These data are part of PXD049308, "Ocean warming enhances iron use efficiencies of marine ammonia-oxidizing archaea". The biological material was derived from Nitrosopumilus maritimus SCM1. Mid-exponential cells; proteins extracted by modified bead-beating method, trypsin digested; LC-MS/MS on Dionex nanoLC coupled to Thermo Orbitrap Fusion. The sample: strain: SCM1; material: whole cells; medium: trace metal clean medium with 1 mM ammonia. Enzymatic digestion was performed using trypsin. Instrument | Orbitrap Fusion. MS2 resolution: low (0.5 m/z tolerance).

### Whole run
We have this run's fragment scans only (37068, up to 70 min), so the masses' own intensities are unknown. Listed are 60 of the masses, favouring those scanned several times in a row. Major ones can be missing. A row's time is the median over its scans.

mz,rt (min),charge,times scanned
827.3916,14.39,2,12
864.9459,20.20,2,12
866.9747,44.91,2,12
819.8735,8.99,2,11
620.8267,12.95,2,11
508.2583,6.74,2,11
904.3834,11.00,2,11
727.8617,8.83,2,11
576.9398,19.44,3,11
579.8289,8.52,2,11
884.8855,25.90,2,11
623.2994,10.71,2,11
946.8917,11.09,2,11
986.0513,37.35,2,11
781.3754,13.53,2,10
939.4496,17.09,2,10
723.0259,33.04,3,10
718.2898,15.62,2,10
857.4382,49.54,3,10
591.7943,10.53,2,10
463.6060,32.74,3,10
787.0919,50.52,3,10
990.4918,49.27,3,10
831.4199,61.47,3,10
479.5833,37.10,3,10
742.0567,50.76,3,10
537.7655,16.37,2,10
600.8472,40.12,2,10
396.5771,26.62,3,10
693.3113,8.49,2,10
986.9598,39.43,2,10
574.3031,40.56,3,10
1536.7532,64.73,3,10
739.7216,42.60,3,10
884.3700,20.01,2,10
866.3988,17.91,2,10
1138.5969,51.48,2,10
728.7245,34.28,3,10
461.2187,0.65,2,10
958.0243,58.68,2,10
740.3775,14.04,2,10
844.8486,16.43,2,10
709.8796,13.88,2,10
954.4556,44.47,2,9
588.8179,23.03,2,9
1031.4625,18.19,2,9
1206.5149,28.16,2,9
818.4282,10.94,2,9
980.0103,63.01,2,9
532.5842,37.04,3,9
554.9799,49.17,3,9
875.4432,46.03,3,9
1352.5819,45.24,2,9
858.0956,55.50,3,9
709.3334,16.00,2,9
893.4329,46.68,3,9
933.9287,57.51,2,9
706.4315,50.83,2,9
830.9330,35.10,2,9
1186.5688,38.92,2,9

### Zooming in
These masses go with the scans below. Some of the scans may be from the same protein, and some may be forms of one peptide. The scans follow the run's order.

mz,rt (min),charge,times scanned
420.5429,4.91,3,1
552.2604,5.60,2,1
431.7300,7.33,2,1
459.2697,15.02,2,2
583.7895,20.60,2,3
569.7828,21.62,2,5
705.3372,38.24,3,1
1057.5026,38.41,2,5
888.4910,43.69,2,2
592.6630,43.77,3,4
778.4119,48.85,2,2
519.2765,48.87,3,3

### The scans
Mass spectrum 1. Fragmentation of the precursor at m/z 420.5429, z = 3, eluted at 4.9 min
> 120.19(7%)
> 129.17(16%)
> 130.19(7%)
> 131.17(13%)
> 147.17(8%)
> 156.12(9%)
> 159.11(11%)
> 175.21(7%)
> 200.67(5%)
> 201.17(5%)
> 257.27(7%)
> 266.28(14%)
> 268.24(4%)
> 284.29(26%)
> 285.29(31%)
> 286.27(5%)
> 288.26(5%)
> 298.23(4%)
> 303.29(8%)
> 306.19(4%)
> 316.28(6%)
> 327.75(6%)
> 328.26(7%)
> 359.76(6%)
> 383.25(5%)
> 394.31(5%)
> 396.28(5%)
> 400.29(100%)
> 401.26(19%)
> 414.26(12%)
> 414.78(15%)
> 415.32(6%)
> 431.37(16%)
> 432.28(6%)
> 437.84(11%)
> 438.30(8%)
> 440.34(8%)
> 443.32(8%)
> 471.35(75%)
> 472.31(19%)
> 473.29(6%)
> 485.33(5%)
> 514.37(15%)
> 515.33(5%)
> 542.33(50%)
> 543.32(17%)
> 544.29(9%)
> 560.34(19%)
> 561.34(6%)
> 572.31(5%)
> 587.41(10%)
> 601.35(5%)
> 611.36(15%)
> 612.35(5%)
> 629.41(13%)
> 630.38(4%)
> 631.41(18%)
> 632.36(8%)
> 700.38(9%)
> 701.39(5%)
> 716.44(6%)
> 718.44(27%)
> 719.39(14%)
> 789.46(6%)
Ranking:
* RQDAASAEFHK - 0.99
From: Chemotaxis protein (Nmar_0445, A9A5E2)
Assigned peaks: {"147.17": "y1", "284.29": "y2", "431.37": "y3", "560.34": "y4", "631.41": "y5", "316.28": "y5(2+)", "718.44": "y6", "359.76": "y6(2+)", "789.46": "y7", "285.29": "b2", "400.29": "b3", "200.67": "b3(2+)", "471.35": "b4", "542.33": "b5", "629.41": "b6", "700.38": "b7", "266.28": "y2-H2O", "414.26": "y3-NH3", "268.24": "b2-NH3", "383.25": "b3-NH3", "611.36": "b6-H2O", "257.27": "a2", "443.32": "a4", "129.17": "a1 or y1-H2O", "414.78": "p-H2O(3+)", "120.19": "immonium F", "401.26": "b3 M+1", "432.28": "y3 M+1", "472.31": "b4 M+1", "561.34": "y4 M+1", "630.38": "b6 M+1", "632.36": "y5 M+1", "719.39": "y6 M+1"}

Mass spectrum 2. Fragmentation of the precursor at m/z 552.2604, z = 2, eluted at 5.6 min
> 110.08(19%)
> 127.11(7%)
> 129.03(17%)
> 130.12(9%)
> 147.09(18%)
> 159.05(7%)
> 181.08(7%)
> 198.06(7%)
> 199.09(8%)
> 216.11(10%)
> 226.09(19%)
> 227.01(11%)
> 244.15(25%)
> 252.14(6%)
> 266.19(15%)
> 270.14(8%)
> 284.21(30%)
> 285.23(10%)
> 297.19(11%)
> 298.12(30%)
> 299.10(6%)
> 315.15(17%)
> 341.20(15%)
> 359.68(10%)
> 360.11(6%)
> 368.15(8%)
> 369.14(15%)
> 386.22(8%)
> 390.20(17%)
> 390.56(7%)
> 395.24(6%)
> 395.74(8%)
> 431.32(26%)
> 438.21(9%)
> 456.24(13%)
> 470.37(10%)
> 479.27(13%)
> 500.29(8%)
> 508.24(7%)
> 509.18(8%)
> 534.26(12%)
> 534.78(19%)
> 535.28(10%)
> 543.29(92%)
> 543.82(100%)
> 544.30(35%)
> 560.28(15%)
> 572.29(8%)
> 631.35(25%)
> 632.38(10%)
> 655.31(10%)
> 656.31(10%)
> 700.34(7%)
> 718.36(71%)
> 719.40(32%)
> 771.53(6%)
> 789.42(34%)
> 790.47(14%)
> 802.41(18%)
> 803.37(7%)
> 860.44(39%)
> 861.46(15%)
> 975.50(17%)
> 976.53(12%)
Relative to scan 1, the neutral mass is about 156.10 Da lighter. Shared peaks include that scan's y1, y2, y3, y4, y5, y6, y6(2+) and y7. Moved by the same mass: that scan's b3 to 244.15 (b2 here), b4 to 315.15 (b3 here), b5 to 386.22 (b4 here).
Ranking:
* QDAASAEFHK - 0.99
From: Chemotaxis protein (Nmar_0445, A9A5E2)
Assigned peaks: {"147.09": "y1", "284.21": "y2", "431.32": "y3", "560.28": "y4", "631.35": "y5", "718.36": "y6", "359.68": "y6(2+)", "789.42": "y7", "395.24": "y7(2+)", "860.44": "y8", "975.50": "y9", "244.15": "b2", "315.15": "b3", "386.22": "b4", "129.03": "y1-H2O", "266.19": "y2-H2O", "700.34": "y6-H2O", "771.53": "y7-H2O", "226.09": "b2-H2O", "297.19": "b3-H2O", "298.12": "b3-NH3", "368.15": "b4-H2O", "369.14": "b4-NH3", "456.24": "b5-NH3", "655.31": "b7-H2O", "802.41": "b8-H2O", "216.11": "a2", "479.27": "b9(2+) or y9-H2O(2+)", "543.29": "p-H2O(2+)", "110.08": "immonium H", "632.38": "y5 M+1", "719.40": "y6 M+1", "790.47": "y7 M+1", "861.46": "y8 M+1", "976.53": "y9 M+1"}

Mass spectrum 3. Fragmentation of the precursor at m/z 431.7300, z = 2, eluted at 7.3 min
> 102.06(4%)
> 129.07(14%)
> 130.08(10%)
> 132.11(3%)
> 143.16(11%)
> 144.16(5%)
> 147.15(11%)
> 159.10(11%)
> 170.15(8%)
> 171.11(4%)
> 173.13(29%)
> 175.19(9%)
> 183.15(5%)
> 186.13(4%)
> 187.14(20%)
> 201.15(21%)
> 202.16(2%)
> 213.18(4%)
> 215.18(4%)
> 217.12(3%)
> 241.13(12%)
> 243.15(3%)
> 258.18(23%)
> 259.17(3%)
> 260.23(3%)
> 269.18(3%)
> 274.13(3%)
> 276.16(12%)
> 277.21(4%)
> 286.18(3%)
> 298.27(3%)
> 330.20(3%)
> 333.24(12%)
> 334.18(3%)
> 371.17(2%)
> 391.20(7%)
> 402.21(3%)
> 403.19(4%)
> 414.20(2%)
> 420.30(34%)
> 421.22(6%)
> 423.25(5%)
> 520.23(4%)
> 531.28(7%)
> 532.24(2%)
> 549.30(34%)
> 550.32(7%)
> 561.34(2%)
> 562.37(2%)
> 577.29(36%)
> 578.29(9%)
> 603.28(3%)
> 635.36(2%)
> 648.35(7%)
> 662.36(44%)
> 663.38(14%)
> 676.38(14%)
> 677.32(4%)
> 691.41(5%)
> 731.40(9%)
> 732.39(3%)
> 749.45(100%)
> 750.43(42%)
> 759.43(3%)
Ranking:
* ISIESGEK - 0.99
From: Chemotaxis protein (Nmar_0445, A9A5E2)
Assigned peaks: {"147.15": "y1", "276.16": "y2", "333.24": "y3", "420.30": "y4", "549.30": "y5", "662.36": "y6", "749.45": "y7", "201.15": "b2", "129.07": "y1-H2O", "258.18": "y2-H2O", "402.21": "y4-H2O", "403.19": "y4-NH3", "531.28": "y5-H2O", "731.40": "y7-H2O", "183.15": "b2-H2O", "173.13": "a2", "286.18": "a3", "421.22": "y4 M+1", "550.32": "y5 M+1", "663.38": "y6 M+1", "750.43": "y7 M+1"}

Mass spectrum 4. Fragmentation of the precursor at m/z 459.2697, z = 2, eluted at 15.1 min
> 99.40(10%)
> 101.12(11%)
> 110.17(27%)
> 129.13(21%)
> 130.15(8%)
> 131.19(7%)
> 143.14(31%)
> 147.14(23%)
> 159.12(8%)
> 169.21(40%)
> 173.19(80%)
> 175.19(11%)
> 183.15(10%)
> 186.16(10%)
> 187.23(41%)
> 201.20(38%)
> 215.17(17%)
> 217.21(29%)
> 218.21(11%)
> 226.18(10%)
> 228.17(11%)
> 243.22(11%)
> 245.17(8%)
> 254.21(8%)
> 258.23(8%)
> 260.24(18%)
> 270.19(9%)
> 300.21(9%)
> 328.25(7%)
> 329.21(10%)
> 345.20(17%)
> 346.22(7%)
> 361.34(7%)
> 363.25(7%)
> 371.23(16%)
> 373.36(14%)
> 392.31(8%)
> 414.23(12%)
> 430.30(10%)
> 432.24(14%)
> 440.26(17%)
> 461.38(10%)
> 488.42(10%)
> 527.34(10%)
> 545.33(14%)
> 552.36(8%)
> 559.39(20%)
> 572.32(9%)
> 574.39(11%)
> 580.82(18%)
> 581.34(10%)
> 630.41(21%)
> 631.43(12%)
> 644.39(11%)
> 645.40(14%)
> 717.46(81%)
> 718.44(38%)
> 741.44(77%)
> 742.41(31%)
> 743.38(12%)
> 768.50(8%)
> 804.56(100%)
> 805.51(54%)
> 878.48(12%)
Ranking:
* ISSAADIIK - 0.99
From: Chemotaxis protein (Nmar_0445, A9A5E2)
Assigned peaks: {"147.14": "y1", "373.36": "y3", "488.42": "y4", "559.39": "y5", "630.41": "y6", "717.46": "y7", "804.56": "y8", "201.20": "b2", "430.30": "b5", "545.33": "b6", "129.13": "y1-H2O", "243.22": "y2-NH3", "183.15": "b2-H2O", "270.19": "b3-H2O", "527.34": "b6-H2O", "173.19": "a2", "260.24": "y2 or a3", "718.44": "y7 M+1", "805.51": "y8 M+1"}

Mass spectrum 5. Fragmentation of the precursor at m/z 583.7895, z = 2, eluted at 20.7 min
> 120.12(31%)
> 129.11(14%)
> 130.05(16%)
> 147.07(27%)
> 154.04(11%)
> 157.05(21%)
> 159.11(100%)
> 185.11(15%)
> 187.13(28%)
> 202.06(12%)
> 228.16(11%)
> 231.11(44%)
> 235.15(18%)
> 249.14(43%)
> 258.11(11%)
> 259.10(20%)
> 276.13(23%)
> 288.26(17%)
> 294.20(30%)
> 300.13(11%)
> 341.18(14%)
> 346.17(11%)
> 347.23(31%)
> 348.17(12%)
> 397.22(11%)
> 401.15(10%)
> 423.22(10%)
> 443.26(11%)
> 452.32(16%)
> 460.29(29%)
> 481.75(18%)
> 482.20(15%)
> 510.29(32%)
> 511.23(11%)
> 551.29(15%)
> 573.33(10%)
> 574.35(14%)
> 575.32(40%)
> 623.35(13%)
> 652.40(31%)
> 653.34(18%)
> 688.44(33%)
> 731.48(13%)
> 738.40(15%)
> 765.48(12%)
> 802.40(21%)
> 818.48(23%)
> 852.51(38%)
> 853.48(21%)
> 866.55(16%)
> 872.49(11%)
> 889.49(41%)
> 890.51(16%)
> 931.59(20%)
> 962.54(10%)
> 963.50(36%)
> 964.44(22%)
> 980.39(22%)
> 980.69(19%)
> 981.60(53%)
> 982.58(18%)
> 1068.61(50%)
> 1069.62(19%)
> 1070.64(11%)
Ranking:
* SVQNDLSEFK - 0.99
From: Chemotaxis protein (Nmar_0445, A9A5E2)
Assigned peaks: {"147.07": "y1", "294.20": "y2", "423.22": "y3", "510.29": "y4", "623.35": "y5", "738.40": "y6", "852.51": "y7", "980.39": "y8", "187.13": "b2", "129.11": "y1-H2O", "276.13": "y2-H2O", "963.50": "y8-NH3", "159.11": "a2", "401.15": "a4", "120.12": "immonium F", "511.23": "y4 M+1", "853.48": "y7 M+1", "964.44": "y8-NH3 M+1"}

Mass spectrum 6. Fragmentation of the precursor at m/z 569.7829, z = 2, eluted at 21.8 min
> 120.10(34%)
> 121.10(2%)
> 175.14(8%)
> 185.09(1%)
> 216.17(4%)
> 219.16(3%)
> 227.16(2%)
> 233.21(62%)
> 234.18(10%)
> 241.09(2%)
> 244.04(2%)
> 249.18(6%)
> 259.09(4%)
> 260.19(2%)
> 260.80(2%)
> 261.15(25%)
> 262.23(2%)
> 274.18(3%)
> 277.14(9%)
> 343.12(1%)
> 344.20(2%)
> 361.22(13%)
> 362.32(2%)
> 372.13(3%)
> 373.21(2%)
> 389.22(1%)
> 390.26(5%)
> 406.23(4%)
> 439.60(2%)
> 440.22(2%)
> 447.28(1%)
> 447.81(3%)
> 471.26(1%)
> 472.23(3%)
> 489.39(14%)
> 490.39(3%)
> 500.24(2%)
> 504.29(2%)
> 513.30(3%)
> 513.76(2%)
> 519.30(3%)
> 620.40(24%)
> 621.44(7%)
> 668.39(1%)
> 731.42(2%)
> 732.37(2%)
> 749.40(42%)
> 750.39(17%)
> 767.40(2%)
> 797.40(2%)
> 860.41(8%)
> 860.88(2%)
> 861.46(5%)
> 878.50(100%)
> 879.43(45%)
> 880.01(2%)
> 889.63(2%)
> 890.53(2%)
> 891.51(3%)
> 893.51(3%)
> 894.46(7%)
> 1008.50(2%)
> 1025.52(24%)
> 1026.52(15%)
Ranking:
* LFEEMQSVR - 0.99
From: Chemotaxis protein (Nmar_0445, A9A5E2)
Assigned peaks: {"175.14": "y1", "274.18": "y2", "361.22": "y3", "489.39": "y4", "620.40": "y5", "749.40": "y6", "878.50": "y7", "1025.52": "y8", "513.30": "y8(2+)", "261.15": "b2", "390.26": "b3", "519.30": "b4", "472.23": "y4-NH3", "731.42": "y6-H2O", "732.37": "y6-NH3", "860.41": "y7-H2O", "372.13": "b3-H2O", "233.21": "a2", "120.10": "immonium F", "490.39": "y4 M+1", "621.44": "y5 M+1", "750.39": "y6 M+1", "879.43": "y7 M+1", "1026.52": "y8 M+1"}

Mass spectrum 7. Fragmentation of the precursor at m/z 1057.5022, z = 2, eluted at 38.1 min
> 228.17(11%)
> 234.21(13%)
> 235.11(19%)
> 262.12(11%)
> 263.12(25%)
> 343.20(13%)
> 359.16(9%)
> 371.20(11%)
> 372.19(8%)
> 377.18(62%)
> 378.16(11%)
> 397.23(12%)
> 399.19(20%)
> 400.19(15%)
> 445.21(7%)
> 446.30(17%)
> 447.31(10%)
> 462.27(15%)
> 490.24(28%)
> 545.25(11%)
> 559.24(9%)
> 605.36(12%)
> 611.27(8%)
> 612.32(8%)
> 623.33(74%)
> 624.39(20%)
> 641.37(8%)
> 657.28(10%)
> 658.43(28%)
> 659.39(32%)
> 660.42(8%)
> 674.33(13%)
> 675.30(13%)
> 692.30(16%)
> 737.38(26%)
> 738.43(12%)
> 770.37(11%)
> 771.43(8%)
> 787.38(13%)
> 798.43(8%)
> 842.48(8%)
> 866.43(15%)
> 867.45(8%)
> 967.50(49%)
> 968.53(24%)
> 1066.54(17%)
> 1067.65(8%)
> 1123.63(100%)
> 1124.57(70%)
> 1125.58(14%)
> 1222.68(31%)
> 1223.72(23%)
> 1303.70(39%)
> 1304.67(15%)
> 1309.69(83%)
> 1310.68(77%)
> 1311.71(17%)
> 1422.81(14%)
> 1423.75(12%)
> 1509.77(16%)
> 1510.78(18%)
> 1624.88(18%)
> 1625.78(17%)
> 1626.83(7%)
Ranking:
* DFNIDSISVGVTENPEYSK - 0.99
From: Acetolactate synthase small subunit (Nmar_1071, A9A4I9)
Assigned peaks: {"234.21": "y2", "397.23": "y3", "623.33": "y5", "737.38": "y6", "866.43": "y7", "967.50": "y8", "1066.54": "y9", "1123.63": "y10", "1222.68": "y11", "1309.69": "y12", "1422.81": "y13", "1509.77": "y14", "1624.88": "y15", "263.12": "b2", "377.18": "b3", "490.24": "b4", "692.30": "b6", "359.16": "b3-H2O", "674.33": "b6-H2O", "787.38": "b7-H2O", "235.11": "a2", "462.27": "a4", "605.36": "b5 or y5-H2O", "378.16": "b3 M+1", "624.39": "y5 M+1", "738.43": "y6 M+1", "867.45": "y7 M+1", "968.53": "y8 M+1", "1067.65": "y9 M+1", "1124.57": "y10 M+1", "1223.72": "y11 M+1", "1310.68": "y12 M+1", "1423.75": "y13 M+1", "1510.78": "y14 M+1", "1625.78": "y15 M+1"}

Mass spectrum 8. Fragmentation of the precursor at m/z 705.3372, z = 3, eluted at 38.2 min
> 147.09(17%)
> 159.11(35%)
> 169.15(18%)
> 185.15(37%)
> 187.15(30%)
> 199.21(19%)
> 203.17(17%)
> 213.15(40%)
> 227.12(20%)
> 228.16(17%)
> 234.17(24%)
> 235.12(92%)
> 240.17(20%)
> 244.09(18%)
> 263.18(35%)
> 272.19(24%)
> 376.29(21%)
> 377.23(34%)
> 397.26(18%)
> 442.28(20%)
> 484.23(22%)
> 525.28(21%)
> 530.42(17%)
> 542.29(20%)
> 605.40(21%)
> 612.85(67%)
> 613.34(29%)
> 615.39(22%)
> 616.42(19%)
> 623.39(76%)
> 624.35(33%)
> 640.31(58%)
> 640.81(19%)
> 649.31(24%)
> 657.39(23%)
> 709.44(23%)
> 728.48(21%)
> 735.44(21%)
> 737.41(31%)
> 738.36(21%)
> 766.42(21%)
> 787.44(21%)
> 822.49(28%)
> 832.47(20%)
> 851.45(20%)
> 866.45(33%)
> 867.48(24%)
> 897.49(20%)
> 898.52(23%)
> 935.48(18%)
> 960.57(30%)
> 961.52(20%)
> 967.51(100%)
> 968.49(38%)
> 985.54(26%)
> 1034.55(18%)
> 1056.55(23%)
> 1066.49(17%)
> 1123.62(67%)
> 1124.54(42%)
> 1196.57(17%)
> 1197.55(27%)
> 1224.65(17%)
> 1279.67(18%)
The same neutral mass as scan 7, at another charge and at about the same time. Shared peaks include that scan's y2, y3, y5, y6, y7, y8, y9 and y10.
Ranking:
* DFNIDSISVGVTENPEYSK - 0.99
From: Acetolactate synthase small subunit (Nmar_1071, A9A4I9)
Assigned peaks: {"147.09": "y1", "234.17": "y2", "397.26": "y3", "199.21": "y3(2+)", "623.39": "y5", "737.41": "y6", "866.45": "y7", "967.51": "y8", "1066.49": "y9", "1123.62": "y10", "263.18": "b2", "377.23": "b3", "787.44": "b7-H2O", "235.12": "a2", "605.40": "b5 or y5-H2O", "624.35": "y5 M+1", "968.49": "y8 M+1", "1124.54": "y10 M+1"}

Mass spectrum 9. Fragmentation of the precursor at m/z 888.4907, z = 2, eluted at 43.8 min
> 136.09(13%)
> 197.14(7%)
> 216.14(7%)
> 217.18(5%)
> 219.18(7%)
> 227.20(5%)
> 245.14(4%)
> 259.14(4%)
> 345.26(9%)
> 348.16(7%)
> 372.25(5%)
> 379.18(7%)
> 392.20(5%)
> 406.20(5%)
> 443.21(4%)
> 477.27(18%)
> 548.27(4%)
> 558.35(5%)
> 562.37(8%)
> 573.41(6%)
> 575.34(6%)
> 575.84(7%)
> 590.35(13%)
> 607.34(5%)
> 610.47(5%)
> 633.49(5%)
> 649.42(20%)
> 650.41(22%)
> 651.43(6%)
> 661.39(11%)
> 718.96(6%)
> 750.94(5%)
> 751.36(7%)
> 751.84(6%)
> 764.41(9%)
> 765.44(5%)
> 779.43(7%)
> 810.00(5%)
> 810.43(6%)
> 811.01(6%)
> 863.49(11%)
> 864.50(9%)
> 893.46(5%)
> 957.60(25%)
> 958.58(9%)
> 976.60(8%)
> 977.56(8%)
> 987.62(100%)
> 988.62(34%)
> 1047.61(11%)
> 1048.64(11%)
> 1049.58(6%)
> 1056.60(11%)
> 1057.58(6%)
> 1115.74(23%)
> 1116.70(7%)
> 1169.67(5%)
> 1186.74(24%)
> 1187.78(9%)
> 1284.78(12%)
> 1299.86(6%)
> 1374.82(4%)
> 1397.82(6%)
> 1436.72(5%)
Ranking:
* AFEELAKPFGILDVAR - 0.99
From: Acetolactate synthase small subunit (Nmar_1071, A9A4I9)
Assigned peaks: {"345.26": "y3", "573.41": "y5", "987.62": "y9", "1115.74": "y10", "558.35": "y10(2+)", "1186.74": "y11", "1299.86": "y12", "650.41": "y12(2+)", "779.43": "y14(2+)", "219.18": "b2", "348.16": "b3", "477.27": "b4", "590.35": "b5", "661.39": "b6", "443.21": "y4-NH3", "1169.67": "y11-NH3", "562.37": "a5", "633.49": "a6", "988.62": "y9 M+1", "1116.70": "y10 M+1", "1187.78": "y11 M+1"}

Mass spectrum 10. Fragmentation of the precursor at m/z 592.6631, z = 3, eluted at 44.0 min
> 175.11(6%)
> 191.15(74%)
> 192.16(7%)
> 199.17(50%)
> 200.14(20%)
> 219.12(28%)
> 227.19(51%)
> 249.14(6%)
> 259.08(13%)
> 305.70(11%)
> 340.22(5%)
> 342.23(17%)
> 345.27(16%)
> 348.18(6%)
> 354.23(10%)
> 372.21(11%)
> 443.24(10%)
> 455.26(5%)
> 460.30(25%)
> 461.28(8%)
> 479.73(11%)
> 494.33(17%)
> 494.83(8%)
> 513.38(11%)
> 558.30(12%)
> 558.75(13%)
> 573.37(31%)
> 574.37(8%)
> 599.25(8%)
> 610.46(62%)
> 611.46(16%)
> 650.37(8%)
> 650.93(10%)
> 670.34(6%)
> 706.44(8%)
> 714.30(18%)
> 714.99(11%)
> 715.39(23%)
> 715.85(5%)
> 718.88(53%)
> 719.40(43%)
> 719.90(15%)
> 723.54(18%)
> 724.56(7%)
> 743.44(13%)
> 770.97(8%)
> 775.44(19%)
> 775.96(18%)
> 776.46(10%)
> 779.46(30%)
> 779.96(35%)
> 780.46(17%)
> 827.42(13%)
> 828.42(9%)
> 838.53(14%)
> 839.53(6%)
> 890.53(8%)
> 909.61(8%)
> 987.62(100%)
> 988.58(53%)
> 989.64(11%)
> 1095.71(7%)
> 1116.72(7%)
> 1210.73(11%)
The same neutral mass as scan 9, at another charge and at about the same time. Recurring here: scan 9's b2, b3, y3, y5, y9, y10(2+) and y14(2+).
Ranking:
* AFEELAKPFGILDVAR - 0.99
From: Acetolactate synthase small subunit (Nmar_1071, A9A4I9)
Assigned peaks: {"175.11": "y1", "345.27": "y3", "460.30": "y4", "573.37": "y5", "743.44": "y7", "890.53": "y8", "987.62": "y9", "494.33": "y9(2+)", "558.75": "y10(2+)", "715.39": "y13(2+)", "779.46": "y14(2+)", "219.12": "b2", "348.18": "b3", "443.24": "y4-NH3", "191.15": "a2", "461.28": "y4 M+1", "574.37": "y5 M+1", "988.58": "y9 M+1"}

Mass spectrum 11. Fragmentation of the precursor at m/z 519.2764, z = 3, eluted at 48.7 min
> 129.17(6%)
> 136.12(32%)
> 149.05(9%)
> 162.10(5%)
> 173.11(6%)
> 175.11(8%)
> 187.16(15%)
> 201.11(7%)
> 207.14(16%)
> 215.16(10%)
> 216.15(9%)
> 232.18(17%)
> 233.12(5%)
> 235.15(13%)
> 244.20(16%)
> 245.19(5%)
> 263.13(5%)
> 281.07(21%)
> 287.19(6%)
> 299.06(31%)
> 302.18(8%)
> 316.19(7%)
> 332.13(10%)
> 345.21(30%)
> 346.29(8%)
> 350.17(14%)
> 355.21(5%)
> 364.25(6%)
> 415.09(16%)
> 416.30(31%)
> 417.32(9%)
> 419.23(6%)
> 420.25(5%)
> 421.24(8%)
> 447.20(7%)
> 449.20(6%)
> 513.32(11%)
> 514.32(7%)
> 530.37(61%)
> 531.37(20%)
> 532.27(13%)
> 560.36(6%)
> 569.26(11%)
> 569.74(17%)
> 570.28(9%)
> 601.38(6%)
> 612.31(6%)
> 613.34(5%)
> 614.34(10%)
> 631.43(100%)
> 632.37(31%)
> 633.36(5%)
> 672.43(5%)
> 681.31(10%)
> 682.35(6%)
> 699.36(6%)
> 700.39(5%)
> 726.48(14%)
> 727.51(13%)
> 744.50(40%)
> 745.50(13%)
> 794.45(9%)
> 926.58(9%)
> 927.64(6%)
Ranking:
* FSDVYSILTNAIGR - 0.99
From: Chemotaxis protein (Nmar_0445, A9A5E2)
Assigned peaks: {"175.11": "y1", "232.18": "y2", "345.21": "y3", "173.11": "y3(2+)", "416.30": "y4", "530.37": "y5", "631.43": "y6", "316.19": "y6(2+)", "744.50": "y7", "235.15": "b2", "350.17": "b3", "449.20": "b4", "612.31": "b5", "699.36": "b6", "215.16": "y2-NH3", "614.34": "y6-NH3", "726.48": "y7-H2O", "926.58": "y9-H2O", "332.13": "b3-H2O", "681.31": "b6-H2O", "794.45": "b7-H2O", "207.14": "a2", "421.24": "a4", "136.12": "immonium Y", "417.32": "y4 M+1", "531.37": "y5 M+1", "632.37": "y6 M+1", "745.50": "y7 M+1", "927.64": "y9-H2O M+1"}

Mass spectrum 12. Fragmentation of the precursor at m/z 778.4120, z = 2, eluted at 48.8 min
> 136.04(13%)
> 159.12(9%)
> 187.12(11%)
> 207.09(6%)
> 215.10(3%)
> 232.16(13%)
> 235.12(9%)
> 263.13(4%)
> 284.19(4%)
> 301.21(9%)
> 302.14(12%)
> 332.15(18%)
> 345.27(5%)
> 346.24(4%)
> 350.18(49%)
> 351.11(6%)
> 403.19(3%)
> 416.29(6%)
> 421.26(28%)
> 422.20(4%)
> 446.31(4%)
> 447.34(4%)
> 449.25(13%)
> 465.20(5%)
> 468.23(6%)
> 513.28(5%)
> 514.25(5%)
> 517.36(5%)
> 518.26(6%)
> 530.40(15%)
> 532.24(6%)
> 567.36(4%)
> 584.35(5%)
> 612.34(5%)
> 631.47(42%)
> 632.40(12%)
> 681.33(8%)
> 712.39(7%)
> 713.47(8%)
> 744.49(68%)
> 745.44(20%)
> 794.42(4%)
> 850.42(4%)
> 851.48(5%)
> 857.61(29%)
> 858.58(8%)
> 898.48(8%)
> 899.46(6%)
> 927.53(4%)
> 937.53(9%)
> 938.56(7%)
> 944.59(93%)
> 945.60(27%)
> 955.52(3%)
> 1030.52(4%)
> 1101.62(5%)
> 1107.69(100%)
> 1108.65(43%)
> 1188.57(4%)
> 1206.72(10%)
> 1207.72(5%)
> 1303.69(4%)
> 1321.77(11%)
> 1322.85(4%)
Same neutral mass as scan 11, at another charge and at about the same time. Recurring here: that scan's b4, b5, y2, y3, y4, y5, y6 and y7.
Ranking:
* FSDVYSILTNAIGR - 0.99
From: Chemotaxis protein (Nmar_0445, A9A5E2)
Assigned peaks: {"232.16": "y2", "345.27": "y3", "416.29": "y4", "530.40": "y5", "631.47": "y6", "744.49": "y7", "857.61": "y8", "944.59": "y9", "1107.69": "y10", "1206.72": "y11", "1321.77": "y12", "235.12": "b2", "350.18": "b3", "449.25": "b4", "612.34": "b5", "215.10": "y2-NH3", "513.28": "y5-NH3", "927.53": "y9-NH3", "1303.69": "y12-H2O", "332.15": "b3-H2O", "681.33": "b6-H2O", "794.42": "b7-H2O", "207.09": "a2", "421.26": "a4", "584.35": "a5", "136.04": "immonium Y", "351.11": "b3 M+1", "632.40": "y6 M+1", "745.44": "y7 M+1", "858.58": "y8 M+1", "945.60": "y9 M+1", "1108.65": "y10 M+1", "1207.72": "y11 M+1", "1322.85": "y12 M+1"}

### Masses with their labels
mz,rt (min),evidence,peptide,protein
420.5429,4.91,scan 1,RQDAASAEFHK,Chemotaxis protein (A9A5E2)
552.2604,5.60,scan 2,QDAASAEFHK,Chemotaxis protein (A9A5E2)
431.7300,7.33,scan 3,ISIESGEK,Chemotaxis protein (A9A5E2)
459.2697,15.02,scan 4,ISSAADIIK,Chemotaxis protein (A9A5E2)
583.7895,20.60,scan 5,SVQNDLSEFK,Chemotaxis protein (A9A5E2)
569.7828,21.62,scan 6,LFEEMQSVR,Chemotaxis protein (A9A5E2)
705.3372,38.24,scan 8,DFNIDSISVGVTENPEYSK,Acetolactate synthase small subunit (A9A4I9)
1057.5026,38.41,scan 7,DFNIDSISVGVTENPEYSK,Acetolactate synthase small subunit (A9A4I9)
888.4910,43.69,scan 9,AFEELAKPFGILDVAR,Acetolactate synthase small subunit (A9A4I9)
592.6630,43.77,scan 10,AFEELAKPFGILDVAR,Acetolactate synthase small subunit (A9A4I9)
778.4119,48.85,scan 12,FSDVYSILTNAIGR,Chemotaxis protein (A9A5E2)
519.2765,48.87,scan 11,FSDVYSILTNAIGR,Chemotaxis protein (A9A5E2)

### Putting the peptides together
- Scans 1, 2, 3, 4, 5, 6, 11 and 12: 7 peptides of Chemotaxis protein (Nmar_0445, A9A5E2). These scans cover residues 319-328, 342-361, 366-374, 432-439 and 465-478 of its 509 residues.
- Scans 7, 8, 9 and 10: 2 peptides of Acetolactate synthase small subunit (Nmar_1071, A9A4I9). These scans cover residues 27-45 and 134-149 of its 161 residues.